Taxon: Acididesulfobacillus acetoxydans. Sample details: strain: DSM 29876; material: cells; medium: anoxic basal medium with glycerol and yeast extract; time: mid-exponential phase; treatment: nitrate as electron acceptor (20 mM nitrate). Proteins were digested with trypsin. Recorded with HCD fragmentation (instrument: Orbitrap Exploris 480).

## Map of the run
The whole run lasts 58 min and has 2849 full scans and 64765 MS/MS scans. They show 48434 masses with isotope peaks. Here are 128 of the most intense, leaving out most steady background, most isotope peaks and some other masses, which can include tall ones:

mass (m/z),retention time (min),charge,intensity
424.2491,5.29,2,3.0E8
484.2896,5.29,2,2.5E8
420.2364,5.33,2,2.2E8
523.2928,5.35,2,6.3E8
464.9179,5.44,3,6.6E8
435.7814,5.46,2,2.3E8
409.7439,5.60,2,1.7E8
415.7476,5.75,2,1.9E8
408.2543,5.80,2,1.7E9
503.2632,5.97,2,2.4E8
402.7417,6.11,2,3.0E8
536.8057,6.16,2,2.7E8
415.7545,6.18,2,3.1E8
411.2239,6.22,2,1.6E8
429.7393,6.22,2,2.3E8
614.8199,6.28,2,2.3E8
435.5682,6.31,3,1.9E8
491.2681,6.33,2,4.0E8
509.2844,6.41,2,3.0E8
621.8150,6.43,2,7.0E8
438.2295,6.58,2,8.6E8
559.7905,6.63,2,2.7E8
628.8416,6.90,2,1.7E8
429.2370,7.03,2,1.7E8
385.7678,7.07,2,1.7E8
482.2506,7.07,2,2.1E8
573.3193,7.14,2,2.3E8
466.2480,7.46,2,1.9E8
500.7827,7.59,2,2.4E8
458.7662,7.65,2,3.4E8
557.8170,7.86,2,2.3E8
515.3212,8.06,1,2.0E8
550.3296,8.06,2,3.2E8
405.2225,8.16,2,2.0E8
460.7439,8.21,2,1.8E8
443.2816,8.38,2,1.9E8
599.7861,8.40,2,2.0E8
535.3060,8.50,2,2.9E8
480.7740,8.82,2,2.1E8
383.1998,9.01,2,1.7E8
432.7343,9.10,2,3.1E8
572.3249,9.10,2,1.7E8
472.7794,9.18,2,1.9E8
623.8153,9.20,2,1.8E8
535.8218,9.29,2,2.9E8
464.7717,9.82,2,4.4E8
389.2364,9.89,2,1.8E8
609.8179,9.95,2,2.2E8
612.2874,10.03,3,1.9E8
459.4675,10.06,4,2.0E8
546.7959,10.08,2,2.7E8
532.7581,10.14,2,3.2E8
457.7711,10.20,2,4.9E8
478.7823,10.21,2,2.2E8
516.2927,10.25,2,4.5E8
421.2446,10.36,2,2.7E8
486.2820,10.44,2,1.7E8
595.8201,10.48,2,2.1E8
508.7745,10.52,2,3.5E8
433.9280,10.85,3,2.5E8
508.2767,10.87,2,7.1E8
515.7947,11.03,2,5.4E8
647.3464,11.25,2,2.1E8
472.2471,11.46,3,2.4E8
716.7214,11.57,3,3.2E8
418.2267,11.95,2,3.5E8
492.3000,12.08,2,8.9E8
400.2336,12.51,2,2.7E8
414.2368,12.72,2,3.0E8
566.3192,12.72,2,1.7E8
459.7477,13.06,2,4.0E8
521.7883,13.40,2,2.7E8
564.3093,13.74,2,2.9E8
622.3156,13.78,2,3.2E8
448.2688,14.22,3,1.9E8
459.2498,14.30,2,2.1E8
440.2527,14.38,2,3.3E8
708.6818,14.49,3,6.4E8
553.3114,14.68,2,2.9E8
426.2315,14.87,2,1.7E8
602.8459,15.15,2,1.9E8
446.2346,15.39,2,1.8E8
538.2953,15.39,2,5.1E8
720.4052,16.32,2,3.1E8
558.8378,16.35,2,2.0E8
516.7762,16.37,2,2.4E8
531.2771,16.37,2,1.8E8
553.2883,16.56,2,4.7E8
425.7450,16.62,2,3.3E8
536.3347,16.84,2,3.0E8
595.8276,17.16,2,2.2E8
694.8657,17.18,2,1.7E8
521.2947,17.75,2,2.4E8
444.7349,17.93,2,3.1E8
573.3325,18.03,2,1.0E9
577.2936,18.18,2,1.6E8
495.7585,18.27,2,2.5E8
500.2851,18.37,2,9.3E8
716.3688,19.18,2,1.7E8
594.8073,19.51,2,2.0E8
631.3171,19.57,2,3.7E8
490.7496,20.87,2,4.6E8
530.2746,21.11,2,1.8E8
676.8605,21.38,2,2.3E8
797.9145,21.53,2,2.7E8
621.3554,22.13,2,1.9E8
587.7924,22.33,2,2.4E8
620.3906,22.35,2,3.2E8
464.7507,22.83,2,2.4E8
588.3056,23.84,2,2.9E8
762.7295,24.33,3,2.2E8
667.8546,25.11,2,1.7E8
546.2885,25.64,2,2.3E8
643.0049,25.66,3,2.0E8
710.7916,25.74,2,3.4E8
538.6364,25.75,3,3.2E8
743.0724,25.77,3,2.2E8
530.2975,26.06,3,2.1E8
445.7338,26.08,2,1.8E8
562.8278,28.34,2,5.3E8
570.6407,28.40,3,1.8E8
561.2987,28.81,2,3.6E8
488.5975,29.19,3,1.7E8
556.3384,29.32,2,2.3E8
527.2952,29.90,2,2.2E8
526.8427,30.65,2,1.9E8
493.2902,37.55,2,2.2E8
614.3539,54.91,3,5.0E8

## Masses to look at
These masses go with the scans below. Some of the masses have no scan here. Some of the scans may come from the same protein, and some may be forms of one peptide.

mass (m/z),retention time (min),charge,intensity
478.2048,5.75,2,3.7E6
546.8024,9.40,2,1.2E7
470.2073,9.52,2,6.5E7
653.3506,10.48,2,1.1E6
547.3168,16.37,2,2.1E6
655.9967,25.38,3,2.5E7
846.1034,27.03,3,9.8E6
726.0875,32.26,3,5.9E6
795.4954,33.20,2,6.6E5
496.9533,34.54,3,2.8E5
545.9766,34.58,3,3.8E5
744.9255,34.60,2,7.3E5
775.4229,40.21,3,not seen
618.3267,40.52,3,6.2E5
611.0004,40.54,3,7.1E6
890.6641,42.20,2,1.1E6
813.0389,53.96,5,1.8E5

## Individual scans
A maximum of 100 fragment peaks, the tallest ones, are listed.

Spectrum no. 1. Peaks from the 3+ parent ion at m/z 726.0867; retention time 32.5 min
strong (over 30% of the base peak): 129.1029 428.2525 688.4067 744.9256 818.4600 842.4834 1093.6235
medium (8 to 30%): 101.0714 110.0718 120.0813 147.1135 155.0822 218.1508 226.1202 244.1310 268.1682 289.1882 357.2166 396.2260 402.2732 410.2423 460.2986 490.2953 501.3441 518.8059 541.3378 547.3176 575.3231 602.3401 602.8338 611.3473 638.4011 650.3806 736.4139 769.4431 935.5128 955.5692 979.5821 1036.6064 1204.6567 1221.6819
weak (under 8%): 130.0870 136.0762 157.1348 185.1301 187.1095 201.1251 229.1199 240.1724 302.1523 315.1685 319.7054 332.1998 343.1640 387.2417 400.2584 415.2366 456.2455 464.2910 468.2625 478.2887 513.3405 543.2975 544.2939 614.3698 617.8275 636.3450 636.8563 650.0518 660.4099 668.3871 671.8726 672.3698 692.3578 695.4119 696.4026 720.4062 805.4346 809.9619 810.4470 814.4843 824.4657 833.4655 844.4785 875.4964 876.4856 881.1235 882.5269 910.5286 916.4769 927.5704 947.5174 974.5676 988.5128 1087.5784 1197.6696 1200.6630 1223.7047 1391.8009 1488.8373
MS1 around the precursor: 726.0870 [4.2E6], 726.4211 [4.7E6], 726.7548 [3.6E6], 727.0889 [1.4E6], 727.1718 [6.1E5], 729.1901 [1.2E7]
Call: IDKAIFPGIQGGPLMHVIAAK
Assignment confidence: confident, 99%
Source protein: Serine hydroxymethyltransferase (glyA, A0A8S0W6D0)
Ion assignments: 147.11 [y1], 218.15 [y2], 289.19 [y3], 402.27 [y4], 501.34 [y5], 638.40 [y6], 319.71 [y6(2+)], 769.44 [y7], 882.53 [y8], 979.58 [y9], 490.30 [y9(2+)], 1036.61 [y10], 518.81 [y10(2+)], 1093.62 [y11], 547.32 [y11(2+)], 1221.68 [y12], 611.35 [y12(2+)], 1391.80 [y14], 696.40 [y14(2+)], 1488.84 [y15], 744.93 [y15(2+)], 818.46 [y16(2+)], 910.53 [y18(2+)], 974.57 [y19(2+)], 650.05 [y19(3+)], 229.12 [b2], 357.22 [b3], 428.25 [b4], 541.34 [b5], 688.41 [b6], 842.48 [b8], 955.57 [b9], 478.29 [b9(2+)], 1197.67 [b12], 129.10 [y1-18], 130.09 [y1-17], 1204.66 [y12-17], 602.83 [y12-17(2+)], 736.41 [y15-17(2+)], 410.24 [b4-18], 824.47 [b8-18], 695.41 [b14-18(2+)], 201.13 [a2], 400.26 [a4], 513.34 [a5], 660.41 [a6], 814.48 [a8], 927.57 [a9], 720.41 [precursor-17(3+)], 155.08 [int(PG)], 157.13 [int(AI-28)], 185.13 [int(AI)], 244.13 [int(DK)], 268.17 [int(PGI)], 302.15 [int(FPG)], 315.17 [int(DKA)], 332.20 [int(AIF)], 396.23 [int(PGIQ)], 415.24 [int(IFPG)], 101.07 [immonium Q], 110.07 [immonium H], 120.08 [immonium F], 650.38 [y19(3+) iso1]

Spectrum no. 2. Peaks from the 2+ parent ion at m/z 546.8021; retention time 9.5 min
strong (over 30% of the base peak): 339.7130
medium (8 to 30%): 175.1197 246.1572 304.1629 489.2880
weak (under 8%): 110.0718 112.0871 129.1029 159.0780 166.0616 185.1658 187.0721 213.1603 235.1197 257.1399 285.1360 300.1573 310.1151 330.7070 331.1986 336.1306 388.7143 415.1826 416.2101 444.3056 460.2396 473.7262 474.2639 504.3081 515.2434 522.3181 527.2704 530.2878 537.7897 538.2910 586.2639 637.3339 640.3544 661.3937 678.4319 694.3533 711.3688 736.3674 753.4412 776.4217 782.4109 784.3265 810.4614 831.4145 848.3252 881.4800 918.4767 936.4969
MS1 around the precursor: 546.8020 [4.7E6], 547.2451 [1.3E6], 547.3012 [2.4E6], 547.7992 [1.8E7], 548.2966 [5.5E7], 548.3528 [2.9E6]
Call: DALDPHLRR
Assignment confidence: confident, 99%
Source protein: Dipeptide transport system permease protein DppC (DEACI_2839, A0A8S0XC83)
Ion assignments: 175.12 [y1], 444.31 [y3], 339.71 [y5(2+)], 489.29 [y8(2+)], 187.07 [b2], 300.16 [b3], 415.18 [b4], 918.48 [b8], 661.39 [y5-17], 331.20 [y5-17(2+)], 776.42 [y6-17], 388.71 [y6-17(2+)], 159.08 [a2], 538.29 [precursor-17(2+)], 235.12 [int(PH)], 504.31 [int(PHLR)], 110.07 [immonium H], 112.09 [immonium R-17]
Looks chimeric with: FHGLLHSGAR/2 at m/z 547.80, with 246.16 [y2], 285.14 [b2], 527.27 [y5], 640.35 [y6], 753.44 [y7], 810.46 [y8]

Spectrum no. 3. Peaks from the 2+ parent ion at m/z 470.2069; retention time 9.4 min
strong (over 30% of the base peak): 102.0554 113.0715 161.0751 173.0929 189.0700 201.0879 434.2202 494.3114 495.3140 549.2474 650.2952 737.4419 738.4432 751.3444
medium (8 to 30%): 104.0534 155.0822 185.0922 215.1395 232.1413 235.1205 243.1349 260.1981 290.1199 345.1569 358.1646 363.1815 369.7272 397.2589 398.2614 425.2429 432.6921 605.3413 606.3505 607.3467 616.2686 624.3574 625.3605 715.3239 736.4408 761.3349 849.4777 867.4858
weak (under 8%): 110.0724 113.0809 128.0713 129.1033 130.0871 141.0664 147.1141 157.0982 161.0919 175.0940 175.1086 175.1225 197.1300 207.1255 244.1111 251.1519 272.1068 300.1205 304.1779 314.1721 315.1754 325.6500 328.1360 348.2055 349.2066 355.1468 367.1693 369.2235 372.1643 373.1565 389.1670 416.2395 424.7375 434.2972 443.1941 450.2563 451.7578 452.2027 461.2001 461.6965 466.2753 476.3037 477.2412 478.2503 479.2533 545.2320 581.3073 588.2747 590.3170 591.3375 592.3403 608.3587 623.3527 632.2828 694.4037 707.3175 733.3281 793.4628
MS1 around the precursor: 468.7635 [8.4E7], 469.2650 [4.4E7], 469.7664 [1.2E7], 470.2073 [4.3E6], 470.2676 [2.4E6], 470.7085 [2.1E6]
Call: GMTTDAMGR
Assignment confidence: confident, 99%
Source protein: Serine hydroxymethyltransferase (glyA, A0A8S0W6D0)
Ion assignments: 232.14 [y2], 363.18 [y3], 434.22 [y4], 549.25 [y5], 650.30 [y6], 325.65 [y6(2+)], 751.34 [y7], 189.07 [b2], 290.12 [b3], 632.28 [y6-18], 733.33 [y7-18], 367.17 [y7-18(2+)], 432.69 [y8-18(2+)], 272.11 [b3-18], 373.16 [b4-18], 161.08 [a2], 461.20 [precursor-18(2+)], 461.70 [precursor-17(2+)], 389.17 [int(TTDA)], 104.05 [immonium M]
Looks chimeric with: AEIEPHLK/2 at m/z 468.76, with 147.11 [y1], 201.09 [b2], 260.20 [y2], 314.17 [b3], 397.26 [y3], 494.31 [y4], 623.35 [y5], 736.44 [y6]

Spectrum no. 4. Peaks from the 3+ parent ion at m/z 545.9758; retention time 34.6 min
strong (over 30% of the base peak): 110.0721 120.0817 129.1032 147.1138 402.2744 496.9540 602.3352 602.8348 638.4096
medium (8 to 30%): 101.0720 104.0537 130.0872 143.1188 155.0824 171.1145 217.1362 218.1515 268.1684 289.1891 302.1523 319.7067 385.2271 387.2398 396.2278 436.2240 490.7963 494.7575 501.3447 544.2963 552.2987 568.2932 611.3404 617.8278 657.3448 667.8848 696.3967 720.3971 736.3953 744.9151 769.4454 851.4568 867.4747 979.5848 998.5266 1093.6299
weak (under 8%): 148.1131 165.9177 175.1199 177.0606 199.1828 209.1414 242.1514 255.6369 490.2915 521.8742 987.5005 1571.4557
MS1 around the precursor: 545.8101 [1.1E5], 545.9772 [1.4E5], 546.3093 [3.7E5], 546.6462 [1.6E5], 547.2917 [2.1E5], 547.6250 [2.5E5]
Relative to scan 1, the neutral mass is about 540.33 Da lighter. The peaks in common include scan 1's y6(2+), y7, y9, y9(2+), y11, y12(2+), y14(2+) and y15(2+). Moved by the same mass: scan 1's b8 to 302.15 (b3 here), b12 to 657.34 (b7 here).
Call: FPGIQGGPLMHVIAAK
Assignment confidence: confident, 99%
Source protein: Serine hydroxymethyltransferase (glyA, A0A8S0W6D0)
Ion assignments: 147.11 [y1], 218.15 [y2], 289.19 [y3], 402.27 [y4], 501.34 [y5], 638.41 [y6], 319.71 [y6(2+)], 769.45 [y7], 385.23 [y7(2+)], 979.58 [y9], 490.29 [y9(2+)], 1093.63 [y11], 611.34 [y12(2+)], 667.88 [y13(2+)], 696.40 [y14(2+)], 744.92 [y15(2+)], 496.95 [y15(3+)], 302.15 [b3], 657.34 [b7], 867.47 [b9], 998.53 [b10], 568.29 [b11(2+)], 617.83 [b12(2+)], 129.10 [y1-18], 130.09 [y1-17], 602.83 [y12-17(2+)], 736.40 [b15-18(2+)], 217.14 [a2], 143.12 [int(GI-28)], 155.08 [int(PG)], 171.11 [int(GI)], 242.15 [int(IQ)], 268.17 [int(PGI)], 396.23 [int(PGIQ)], 101.07 [immonium Q], 104.05 [immonium M], 110.07 [immonium H], 120.08 [immonium F]

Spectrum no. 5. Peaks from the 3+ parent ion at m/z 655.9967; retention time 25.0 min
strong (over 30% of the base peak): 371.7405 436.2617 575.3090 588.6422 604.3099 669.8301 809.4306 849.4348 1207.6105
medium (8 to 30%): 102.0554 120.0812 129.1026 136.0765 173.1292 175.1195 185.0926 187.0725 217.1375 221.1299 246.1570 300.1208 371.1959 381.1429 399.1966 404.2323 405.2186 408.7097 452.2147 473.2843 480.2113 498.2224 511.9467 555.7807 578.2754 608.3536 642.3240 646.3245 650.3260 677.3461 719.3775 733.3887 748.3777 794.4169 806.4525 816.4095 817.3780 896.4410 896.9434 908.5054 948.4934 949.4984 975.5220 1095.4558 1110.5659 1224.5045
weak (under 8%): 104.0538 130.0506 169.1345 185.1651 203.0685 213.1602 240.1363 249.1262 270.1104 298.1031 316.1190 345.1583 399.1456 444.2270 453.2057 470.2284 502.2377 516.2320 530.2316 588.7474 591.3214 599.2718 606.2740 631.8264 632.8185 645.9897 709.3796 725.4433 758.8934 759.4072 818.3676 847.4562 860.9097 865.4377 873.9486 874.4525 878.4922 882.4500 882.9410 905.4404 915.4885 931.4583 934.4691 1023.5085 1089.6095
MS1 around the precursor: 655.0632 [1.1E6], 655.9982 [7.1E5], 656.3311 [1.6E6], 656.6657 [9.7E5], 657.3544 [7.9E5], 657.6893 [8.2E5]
Call: SDTERIDYDEIRNLAR
Assignment confidence: confident, 99%
Source protein: Serine hydroxymethyltransferase (glyA, A0A8S0W6D0)
Ion assignments: 175.12 [y1], 246.16 [y2], 473.28 [y4], 371.74 [y6(2+)], 436.26 [y7(2+)], 575.31 [y9(2+)], 632.82 [y10(2+)], 882.45 [y14(2+)], 588.64 [y14(3+)], 203.07 [b2], 817.38 [b7], 1095.46 [b9], 1224.50 [b10], 860.91 [b14(2+)], 896.44 [b15(2+)], 725.44 [y6-17], 758.89 [y12-17(2+)], 873.95 [y14-17(2+)], 931.46 [y15-17(2+)], 650.33 [precursor-17(3+)], 102.06 [immonium E], 136.08 [immonium Y], 874.45 [y14-17(2+) iso1], 896.94 [b15(2+) iso1]
Looks chimeric with: KIFSQELEIAPTPLHNK/3 at m/z 655.70, with 608.35 [y5], 733.39 [b6], 806.45 [y7], 975.52 [b8]

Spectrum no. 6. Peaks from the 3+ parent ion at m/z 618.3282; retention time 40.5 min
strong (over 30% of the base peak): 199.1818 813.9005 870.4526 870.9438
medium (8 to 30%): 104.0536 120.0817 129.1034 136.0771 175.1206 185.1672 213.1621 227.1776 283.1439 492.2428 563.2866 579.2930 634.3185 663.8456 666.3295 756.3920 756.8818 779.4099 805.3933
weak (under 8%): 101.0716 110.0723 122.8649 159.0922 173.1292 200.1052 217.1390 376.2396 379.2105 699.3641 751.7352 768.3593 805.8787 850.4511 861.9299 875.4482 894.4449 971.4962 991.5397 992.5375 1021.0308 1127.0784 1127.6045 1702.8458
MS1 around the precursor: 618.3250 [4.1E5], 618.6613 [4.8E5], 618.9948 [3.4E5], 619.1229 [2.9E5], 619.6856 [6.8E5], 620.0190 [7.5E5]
Call: none found

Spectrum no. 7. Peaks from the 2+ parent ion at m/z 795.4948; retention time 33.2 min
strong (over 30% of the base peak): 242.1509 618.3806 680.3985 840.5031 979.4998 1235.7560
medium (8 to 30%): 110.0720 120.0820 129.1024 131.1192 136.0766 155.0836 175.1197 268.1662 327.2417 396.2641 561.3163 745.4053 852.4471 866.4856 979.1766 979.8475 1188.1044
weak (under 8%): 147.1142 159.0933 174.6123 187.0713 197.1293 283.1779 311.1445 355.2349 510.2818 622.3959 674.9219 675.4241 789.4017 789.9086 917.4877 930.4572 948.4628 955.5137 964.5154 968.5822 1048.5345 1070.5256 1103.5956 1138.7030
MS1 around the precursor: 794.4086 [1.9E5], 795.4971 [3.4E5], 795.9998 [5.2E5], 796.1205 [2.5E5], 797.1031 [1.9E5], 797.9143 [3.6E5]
Call: AGLIPGLKPALEAALR
Assignment confidence: fairly confident, 90%
Source protein: Homoserine kinase (thrB, A0A8S0X5H8)
Ion assignments: 175.12 [y1], 840.50 [y8], 1138.70 [y11], 1235.76 [y12], 618.38 [y12(2+)], 674.92 [y13(2+)], 242.15 [b3], 355.23 [b4], 622.40 [b7], 327.24 [a4], 155.08 [int(PG)], 268.17 [int(IPG)], 396.26 [int(PGLK)], 675.42 [y13(2+) iso1]

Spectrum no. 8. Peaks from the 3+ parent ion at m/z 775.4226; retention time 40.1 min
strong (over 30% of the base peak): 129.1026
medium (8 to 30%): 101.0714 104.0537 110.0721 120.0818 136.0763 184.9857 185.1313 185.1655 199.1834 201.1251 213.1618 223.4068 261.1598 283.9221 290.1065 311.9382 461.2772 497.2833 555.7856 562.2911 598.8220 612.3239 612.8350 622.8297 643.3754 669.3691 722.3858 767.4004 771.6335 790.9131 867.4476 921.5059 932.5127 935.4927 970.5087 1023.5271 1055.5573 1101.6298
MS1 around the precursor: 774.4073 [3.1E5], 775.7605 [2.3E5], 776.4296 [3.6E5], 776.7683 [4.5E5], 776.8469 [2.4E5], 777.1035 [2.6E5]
Call: SKGLSGKDAEHILDEIGITVNK
Assignment confidence: tentative, 60%
Source protein: Serine hydroxymethyltransferase (glyA, A0A8S0W6D0), if the peptide is right
Ion assignments: 261.16 [y2], 461.28 [y4], 1101.63 [y10], 555.79 [b11(2+)], 612.32 [b12(2+)], 790.91 [b15(2+)], 932.51 [b18(2+)], 129.10 [y1-18], 867.45 [b17-17(2+)], 110.07 [immonium H]

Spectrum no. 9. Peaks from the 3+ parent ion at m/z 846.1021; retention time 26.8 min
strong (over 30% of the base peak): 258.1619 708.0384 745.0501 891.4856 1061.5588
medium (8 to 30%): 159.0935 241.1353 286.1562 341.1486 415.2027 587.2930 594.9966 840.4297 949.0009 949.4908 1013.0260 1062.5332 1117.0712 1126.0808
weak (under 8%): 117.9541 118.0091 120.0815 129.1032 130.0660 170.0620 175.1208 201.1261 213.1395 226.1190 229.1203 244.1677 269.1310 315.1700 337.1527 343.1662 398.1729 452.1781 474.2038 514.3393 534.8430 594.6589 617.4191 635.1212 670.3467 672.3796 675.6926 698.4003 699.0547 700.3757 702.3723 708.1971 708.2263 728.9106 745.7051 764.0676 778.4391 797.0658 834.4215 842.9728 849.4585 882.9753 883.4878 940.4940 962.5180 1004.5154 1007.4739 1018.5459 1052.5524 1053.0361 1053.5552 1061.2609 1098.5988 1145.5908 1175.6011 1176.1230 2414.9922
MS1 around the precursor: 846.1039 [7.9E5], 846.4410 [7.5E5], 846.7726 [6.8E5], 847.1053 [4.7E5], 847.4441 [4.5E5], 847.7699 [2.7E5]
Call: WVEPQDPEVAKAIELEENRQR
Assignment confidence: confident, 99%
Source protein: Serine hydroxymethyltransferase (glyA, A0A8S0W6D0)
Ion assignments: 175.12 [y1], 702.37 [y5], 728.91 [y12(2+)], 778.44 [y13(2+)], 891.49 [y15(2+)], 949.00 [y16(2+)], 1013.03 [y17(2+)], 1061.56 [y18(2+)], 708.04 [y18(3+)], 1126.08 [y19(2+)], 286.16 [b2], 415.20 [b3], 882.98 [y15-17(2+)], 940.49 [y16-17(2+)], 1004.52 [y17-17(2+)], 1052.55 [y18-18(2+)], 1053.04 [y18-17(2+)], 1117.07 [y19-18(2+)], 258.16 [a2], 840.43 [precursor-17(3+)], 201.13 [int(VE-28)], 226.12 [int(PQ)], 229.12 [int(VE)], 341.15 [int(PQD)], 159.09 [immonium W]

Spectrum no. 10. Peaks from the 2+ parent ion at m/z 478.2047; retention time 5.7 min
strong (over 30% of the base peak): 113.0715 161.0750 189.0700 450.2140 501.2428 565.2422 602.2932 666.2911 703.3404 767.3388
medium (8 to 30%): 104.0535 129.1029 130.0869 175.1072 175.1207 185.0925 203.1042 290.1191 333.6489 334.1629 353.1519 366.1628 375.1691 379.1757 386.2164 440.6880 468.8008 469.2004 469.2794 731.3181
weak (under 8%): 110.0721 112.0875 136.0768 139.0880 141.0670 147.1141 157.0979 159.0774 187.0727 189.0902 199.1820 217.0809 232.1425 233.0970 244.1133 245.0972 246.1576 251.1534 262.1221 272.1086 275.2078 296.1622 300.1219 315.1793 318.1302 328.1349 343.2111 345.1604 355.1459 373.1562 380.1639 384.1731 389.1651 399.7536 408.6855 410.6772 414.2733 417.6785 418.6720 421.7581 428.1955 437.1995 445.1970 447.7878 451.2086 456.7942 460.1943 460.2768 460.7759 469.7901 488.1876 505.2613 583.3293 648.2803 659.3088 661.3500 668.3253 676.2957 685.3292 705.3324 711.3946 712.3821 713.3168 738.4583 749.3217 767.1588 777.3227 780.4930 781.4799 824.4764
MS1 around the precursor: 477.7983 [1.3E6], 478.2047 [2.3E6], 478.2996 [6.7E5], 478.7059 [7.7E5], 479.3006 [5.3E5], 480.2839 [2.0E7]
Against scan 3, this peptide measures about 16.00 Da heavier. Recurring here: scan 3's b2, b3 and y2. Moved by the same mass, divided by the ion's charge: scan 3's y3 to 379.18, y4 to 450.21, y5 to 565.24, y6 to 666.29, y6(2+) to 333.65.
Call: GMTTDAM[Oxidation]GR
Assignment confidence: confident, 99%
Source protein: Serine hydroxymethyltransferase (glyA, A0A8S0W6D0)
Ion assignments: 175.12 [y1], 232.14 [y2], 379.18 [y3], 450.21 [y4], 565.24 [y5], 666.29 [y6], 333.65 [y6(2+)], 767.34 [y7], 384.17 [y7(2+)], 189.07 [b2], 290.12 [b3], 315.18 [y3-64], 386.22 [y4-64], 501.24 [y5-64], 602.29 [y6-64], 648.28 [y6-18], 703.34 [y7-64], 749.32 [y7-18], 375.17 [y7-18(2+)], 440.69 [y8-18(2+)], 272.11 [b3-18], 373.16 [b4-18], 488.19 [b5-18], 161.08 [a2], 262.12 [a3], 469.20 [precursor-18(2+)], 159.08 [int(DA-28)], 175.11 [int(TT-28)], 185.09 [int(TT-18)], 187.07 [int(DA)], 203.10 [int(TT)], 217.08 [int(TD)], 233.10 [int(MT)], 300.12 [int(TTD-18)], 318.13 [int(TTD)], 104.05 [immonium M], 112.09 [immonium R-17]

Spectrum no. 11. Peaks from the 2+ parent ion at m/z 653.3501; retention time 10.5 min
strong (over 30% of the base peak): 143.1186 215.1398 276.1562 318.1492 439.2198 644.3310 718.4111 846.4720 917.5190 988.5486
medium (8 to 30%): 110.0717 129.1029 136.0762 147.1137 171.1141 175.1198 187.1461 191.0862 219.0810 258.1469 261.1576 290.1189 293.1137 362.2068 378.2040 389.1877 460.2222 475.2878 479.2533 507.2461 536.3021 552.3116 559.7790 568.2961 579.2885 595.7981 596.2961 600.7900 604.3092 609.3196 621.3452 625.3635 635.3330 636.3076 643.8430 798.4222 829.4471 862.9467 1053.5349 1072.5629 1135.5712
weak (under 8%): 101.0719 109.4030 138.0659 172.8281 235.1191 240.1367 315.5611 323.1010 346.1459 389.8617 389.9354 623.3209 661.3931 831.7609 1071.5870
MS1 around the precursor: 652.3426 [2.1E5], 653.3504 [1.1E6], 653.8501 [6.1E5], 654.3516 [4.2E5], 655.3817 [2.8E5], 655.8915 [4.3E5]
Call: AVM[Oxidation]AAQGSVLTNK
Assignment confidence: confident, 99%
Source protein: Serine hydroxymethyltransferase (glyA, A0A8S0W6D0)
Ion assignments: 147.11 [y1], 261.16 [y2], 362.21 [y3], 475.29 [y4], 661.39 [y6], 718.41 [y7], 846.47 [y8], 917.52 [y9], 988.55 [y10], 568.30 [y11(2+)], 171.11 [b2], 318.15 [b3], 389.19 [b4], 460.22 [b5], 129.10 [y1-18], 829.45 [y8-17], 1071.59 [y11-64], 559.78 [y11-17(2+)], 609.32 [y12-17(2+)], 143.12 [a2], 187.15 [int(LT-28)], 191.09 [int(M[Oxidation]A-28)], 215.14 [int(LT)], 219.08 [int(M[Oxidation]A)], 290.12 [int(M[Oxidation]AA)], 101.07 [immonium Q]

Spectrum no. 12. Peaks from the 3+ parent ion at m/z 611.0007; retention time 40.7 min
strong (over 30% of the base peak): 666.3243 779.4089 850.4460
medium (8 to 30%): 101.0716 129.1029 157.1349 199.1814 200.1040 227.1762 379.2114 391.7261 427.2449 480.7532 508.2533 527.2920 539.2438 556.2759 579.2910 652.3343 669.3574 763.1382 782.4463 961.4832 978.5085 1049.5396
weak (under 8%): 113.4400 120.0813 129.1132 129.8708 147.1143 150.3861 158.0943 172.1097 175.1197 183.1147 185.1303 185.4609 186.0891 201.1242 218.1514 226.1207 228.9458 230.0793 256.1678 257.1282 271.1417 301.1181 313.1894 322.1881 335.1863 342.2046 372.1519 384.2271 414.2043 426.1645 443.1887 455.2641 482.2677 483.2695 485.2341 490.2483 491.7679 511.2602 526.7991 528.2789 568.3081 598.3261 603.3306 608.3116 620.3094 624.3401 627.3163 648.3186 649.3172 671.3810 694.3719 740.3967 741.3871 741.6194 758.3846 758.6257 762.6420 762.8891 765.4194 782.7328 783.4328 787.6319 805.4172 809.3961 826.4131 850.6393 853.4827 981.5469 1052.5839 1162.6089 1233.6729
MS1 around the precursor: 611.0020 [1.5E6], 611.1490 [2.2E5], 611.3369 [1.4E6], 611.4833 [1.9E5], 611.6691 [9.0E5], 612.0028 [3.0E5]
Call: IIDNAAALAQALSAEGFR
Assignment confidence: confident, 99%
Source protein: Serine hydroxymethyltransferase (glyA, A0A8S0W6D0)
Ion assignments: 175.12 [y1], 322.19 [y2], 379.21 [y3], 508.25 [y4], 579.29 [y5], 666.32 [y6], 779.41 [y7], 850.45 [y8], 978.51 [y9], 1049.54 [y10], 1233.67 [y12], 227.18 [b2], 342.20 [b3], 527.29 [b5], 598.33 [b6], 669.36 [b7], 782.45 [b8], 853.48 [b9], 981.55 [b10], 1052.58 [b11], 158.09 [y1-17], 490.25 [y4-18], 648.32 [y6-18], 961.48 [y9-17], 480.75 [y9-18(2+)], 652.33 [b7-17], 765.42 [b8-17], 199.18 [a2], 157.13 [int(AL-28)], 172.11 [int(AQ-28)], 183.11 [int(LS-18)], 185.13 [int(AL)], 186.09 [int(NA)], 200.10 [int(AQ)], 201.12 [int(LS)], 230.08 [int(DN)], 256.17 [int(AAL)], 257.13 [int(NAA)], 271.14 [int(AQA)], 301.12 [int(DNA)], 313.19 [int(LAQ)], 372.15 [int(DNAA)], 384.23 [int(ALAQ)], 101.07 [immonium Q], 120.08 [immonium F], 129.11 [immonium R]

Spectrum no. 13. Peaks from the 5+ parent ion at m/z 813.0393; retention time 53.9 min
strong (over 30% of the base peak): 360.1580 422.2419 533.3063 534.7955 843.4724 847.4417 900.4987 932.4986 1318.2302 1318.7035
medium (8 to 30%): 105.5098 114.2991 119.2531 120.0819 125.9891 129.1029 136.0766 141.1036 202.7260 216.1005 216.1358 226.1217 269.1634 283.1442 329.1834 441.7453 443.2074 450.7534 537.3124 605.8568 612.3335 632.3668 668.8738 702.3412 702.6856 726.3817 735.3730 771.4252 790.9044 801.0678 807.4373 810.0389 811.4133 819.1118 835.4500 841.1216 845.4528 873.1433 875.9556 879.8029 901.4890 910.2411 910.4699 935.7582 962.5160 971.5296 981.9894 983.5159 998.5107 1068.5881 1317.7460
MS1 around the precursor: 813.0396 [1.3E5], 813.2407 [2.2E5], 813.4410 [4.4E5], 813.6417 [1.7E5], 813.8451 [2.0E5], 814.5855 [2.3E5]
Call: SKGLSGKDAEHILDEIGITVNKNTIPFDPAGPNVTSGIR
Assignment confidence: fairly confident, 90%
Source protein: Serine hydroxymethyltransferase (glyA, A0A8S0W6D0)
Ion assignments: 533.31 [y5], 632.37 [y6], 843.47 [y8], 422.24 [y8(2+)], 900.50 [y9], 450.75 [y9(2+)], 971.53 [y10], 1068.59 [y11], 534.80 [y11(2+)], 216.14 [b2], 612.33 [b12(2+)], 668.87 [b13(2+)], 726.38 [b14(2+)], 790.90 [b15(2+)], 847.44 [b16(2+)], 875.96 [b17(2+)], 932.50 [b18(2+)], 807.44 [b23(3+)], 841.12 [b24(3+)], 441.75 [y9-18(2+)], 1318.70 [b13-18], 216.10 [int(NT)], 226.12 [int(PAG)], 329.18 [int(NTI)], 360.16 [int(PFD)], 120.08 [immonium F]

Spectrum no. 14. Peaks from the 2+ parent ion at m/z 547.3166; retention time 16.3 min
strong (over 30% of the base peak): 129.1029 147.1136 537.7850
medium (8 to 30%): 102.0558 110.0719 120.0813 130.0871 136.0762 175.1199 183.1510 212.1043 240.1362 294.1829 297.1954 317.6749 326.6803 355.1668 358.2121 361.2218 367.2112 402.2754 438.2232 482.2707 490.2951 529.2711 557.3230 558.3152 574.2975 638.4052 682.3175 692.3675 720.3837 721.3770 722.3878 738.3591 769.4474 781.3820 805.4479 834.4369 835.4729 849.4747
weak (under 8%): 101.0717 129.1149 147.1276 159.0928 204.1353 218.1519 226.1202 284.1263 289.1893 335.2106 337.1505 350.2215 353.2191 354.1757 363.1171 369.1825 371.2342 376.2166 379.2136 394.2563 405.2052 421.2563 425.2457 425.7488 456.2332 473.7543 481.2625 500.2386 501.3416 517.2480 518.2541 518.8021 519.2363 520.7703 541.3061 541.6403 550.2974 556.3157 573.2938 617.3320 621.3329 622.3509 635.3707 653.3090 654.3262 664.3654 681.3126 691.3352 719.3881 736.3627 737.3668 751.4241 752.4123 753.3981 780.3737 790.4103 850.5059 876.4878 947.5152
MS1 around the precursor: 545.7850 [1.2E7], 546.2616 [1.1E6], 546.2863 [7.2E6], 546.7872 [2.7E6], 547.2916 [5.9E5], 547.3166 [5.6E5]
Against scan 4, the neutral mass is about 542.29 Da lighter. Shared peaks include that scan's y1, y2, y3, y4, y5, y6, y7 and y9(2+). Moved by the same mass: scan 4's b10 to 456.23 (b5 here).
Call: GGPLMHVIAAK
Assignment confidence: confident, 99%
Source protein: Serine hydroxymethyltransferase (glyA, A0A8S0W6D0)
Ion assignments: 147.11 [y1], 218.15 [y2], 289.19 [y3], 402.28 [y4], 501.34 [y5], 638.41 [y6], 769.45 [y7], 490.30 [y9(2+)], 518.80 [y10(2+)], 212.10 [b3], 456.23 [b5], 692.37 [b7], 805.45 [b8], 876.49 [b9], 947.52 [b10], 129.10 [y1-18], 130.09 [y1-17], 752.41 [y7-17], 438.22 [b5-18], 664.37 [a7], 350.22 [int(HVI)], 421.26 [int(HVIA)], 481.26 [int(LMHV)], 110.07 [immonium H]

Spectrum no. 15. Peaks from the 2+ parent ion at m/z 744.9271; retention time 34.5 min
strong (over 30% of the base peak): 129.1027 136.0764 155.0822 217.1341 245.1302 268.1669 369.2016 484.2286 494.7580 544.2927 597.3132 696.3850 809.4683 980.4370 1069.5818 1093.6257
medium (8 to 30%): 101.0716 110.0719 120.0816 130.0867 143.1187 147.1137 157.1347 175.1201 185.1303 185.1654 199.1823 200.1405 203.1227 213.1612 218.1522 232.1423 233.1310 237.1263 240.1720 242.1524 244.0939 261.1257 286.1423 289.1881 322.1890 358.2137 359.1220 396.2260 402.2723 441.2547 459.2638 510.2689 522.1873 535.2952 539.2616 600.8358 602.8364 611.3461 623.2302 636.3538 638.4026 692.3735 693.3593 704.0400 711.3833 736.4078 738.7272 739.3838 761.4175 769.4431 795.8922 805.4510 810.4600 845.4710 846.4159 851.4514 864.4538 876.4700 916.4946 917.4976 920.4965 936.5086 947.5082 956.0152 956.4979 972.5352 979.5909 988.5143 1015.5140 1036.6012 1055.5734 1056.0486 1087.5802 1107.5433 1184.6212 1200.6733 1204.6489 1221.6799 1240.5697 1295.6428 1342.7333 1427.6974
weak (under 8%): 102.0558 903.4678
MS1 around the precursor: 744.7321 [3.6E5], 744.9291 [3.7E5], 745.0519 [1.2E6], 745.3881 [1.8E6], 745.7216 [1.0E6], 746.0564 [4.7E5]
Against scan 4, this peptide measures about 147.07 Da lighter. The two peak together, so the shorter may have broken off the longer in the ion source. The peaks in common include scan 4's y2, y3, y4, y6, y7, y9, y11 and y12(2+). Moved by the same mass, divided by the ion's charge: that scan's b3 to 155.08 (b2 here), b7 to 510.27 (b6 here), b10 to 851.45 (b9 here), b11(2+) to 494.76 (b10(2+) here), b12(2+) to 544.29 (b11(2+) here).
Call: PGIQGGPLMHVIAAK
Assignment confidence: confident, 99%
Source protein: Serine hydroxymethyltransferase (glyA, A0A8S0W6D0)
Ion assignments: 147.11 [y1], 218.15 [y2], 289.19 [y3], 402.27 [y4], 638.40 [y6], 769.44 [y7], 979.59 [y9], 1036.60 [y10], 1093.63 [y11], 1221.68 [y12], 611.35 [y12(2+)], 155.08 [b2], 268.17 [b3], 396.23 [b4], 510.27 [b6], 851.45 [b9], 988.51 [b10], 494.76 [b10(2+)], 1087.58 [b11], 544.29 [b11(2+)], 1200.67 [b12], 600.84 [b12(2+)], 636.35 [b13(2+)], 1342.73 [b14], 129.10 [y1-18], 130.09 [y1-17], 200.14 [y2-18], 1204.65 [y12-17], 602.84 [y12-17(2+)], 240.17 [a3], 736.41 [precursor-17(2+)], 157.13 [int(IA-28)], 185.13 [int(IA)], 185.17 [int(VI-28)], 213.16 [int(VI)], 242.15 [int(IQ)], 101.07 [immonium Q], 110.07 [immonium H]

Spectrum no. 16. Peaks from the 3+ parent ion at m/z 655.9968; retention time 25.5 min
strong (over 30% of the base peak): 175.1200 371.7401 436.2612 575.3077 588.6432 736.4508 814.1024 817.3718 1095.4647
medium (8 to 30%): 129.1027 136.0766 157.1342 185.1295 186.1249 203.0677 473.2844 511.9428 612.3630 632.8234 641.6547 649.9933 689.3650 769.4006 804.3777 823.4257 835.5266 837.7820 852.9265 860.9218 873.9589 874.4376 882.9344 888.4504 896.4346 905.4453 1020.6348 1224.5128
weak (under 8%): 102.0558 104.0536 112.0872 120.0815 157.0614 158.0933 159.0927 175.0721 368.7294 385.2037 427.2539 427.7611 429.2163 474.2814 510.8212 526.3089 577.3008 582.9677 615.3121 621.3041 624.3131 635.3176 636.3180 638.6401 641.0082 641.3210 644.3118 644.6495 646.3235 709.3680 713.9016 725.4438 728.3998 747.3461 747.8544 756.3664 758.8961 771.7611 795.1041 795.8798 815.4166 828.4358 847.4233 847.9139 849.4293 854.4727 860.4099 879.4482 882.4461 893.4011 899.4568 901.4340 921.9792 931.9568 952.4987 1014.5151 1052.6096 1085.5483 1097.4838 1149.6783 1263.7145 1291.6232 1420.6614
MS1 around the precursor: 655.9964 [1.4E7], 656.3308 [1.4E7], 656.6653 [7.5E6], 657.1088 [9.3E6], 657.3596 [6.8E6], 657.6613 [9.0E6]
Same precursor as scan 5. The peaks in common include scan 5's b15(2+), y1, y4, y6(2+), y7(2+), y9(2+), y10(2+) and y14(3+).
Call: SDTERIDYDEIRNLAR
Assignment confidence: confident, 99%
Source protein: Serine hydroxymethyltransferase (glyA, A0A8S0W6D0)
Ion assignments: 175.12 [y1], 473.28 [y4], 371.74 [y6(2+)], 436.26 [y7(2+)], 575.31 [y9(2+)], 632.82 [y10(2+)], 689.37 [y11(2+)], 588.64 [y14(3+)], 203.07 [b2], 817.37 [b7], 1095.46 [b9], 1224.51 [b10], 747.35 [b12(2+)], 804.38 [b13(2+)], 860.92 [b14(2+)], 896.43 [b15(2+)], 158.09 [y1-17], 612.36 [y5-17], 725.44 [y6-17], 427.25 [y7-18(2+)], 624.31 [y10-17(2+)], 758.90 [y12-17(2+)], 823.43 [y13-17(2+)], 873.96 [y14-17(2+)], 175.07 [a2], 649.99 [precursor-18(3+)], 102.06 [immonium E], 112.09 [immonium R-17], 136.08 [immonium Y], 747.85 [b12(2+) iso1]
Looks chimeric with: LAGAEIARTEWYNEGKVPLHTLR/4 at m/z 656.86, with 185.13 [b2], 526.31 [y4], 736.45 [y6], 1020.63 [y9], 1149.68 [y10]

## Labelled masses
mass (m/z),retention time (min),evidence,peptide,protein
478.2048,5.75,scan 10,GMTTDAM[Oxidation]GR,glyA
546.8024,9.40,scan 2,DALDPHLRR,Dipeptide transport system permease protein DppC (A0A8S0XC83)
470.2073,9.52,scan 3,GMTTDAMGR,glyA
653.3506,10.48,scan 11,AVM[Oxidation]AAQGSVLTNK,glyA
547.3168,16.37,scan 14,GGPLMHVIAAK,glyA
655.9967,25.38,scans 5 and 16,SDTERIDYDEIRNLAR,glyA
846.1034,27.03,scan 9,WVEPQDPEVAKAIELEENRQR,glyA
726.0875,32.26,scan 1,IDKAIFPGIQGGPLMHVIAAK,glyA
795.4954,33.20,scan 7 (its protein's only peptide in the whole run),AGLIPGLKPALEAALR,thrB (rests on one peptide)
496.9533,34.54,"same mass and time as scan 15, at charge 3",PGIQGGPLMHVIAAK,glyA
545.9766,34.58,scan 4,FPGIQGGPLMHVIAAK,glyA
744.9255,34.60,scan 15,PGIQGGPLMHVIAAK,glyA
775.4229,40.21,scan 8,SKGLSGKDAEHILDEIGITVNK (uncertain),"glyA, if the peptide is right"
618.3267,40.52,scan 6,unknown,-
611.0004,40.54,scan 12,IIDNAAALAQALSAEGFR,glyA
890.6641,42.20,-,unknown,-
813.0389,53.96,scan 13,SKGLSGKDAEHILDEIGITVNKNTIPFDPAGPNVTSGIR,glyA

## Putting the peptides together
- Scans 1, 3, 4, 5, 9, 10, 11, 12, 13, 14, 15 and 16: 10 peptides of Serine hydroxymethyltransferase (glyA, A0A8S0W6D0). These scans cover residues 7-27, 42-54, 149-164, 250-270, 289-306, 323-361 and 371-379 of its 418 residues. Scan 8 may belong here too.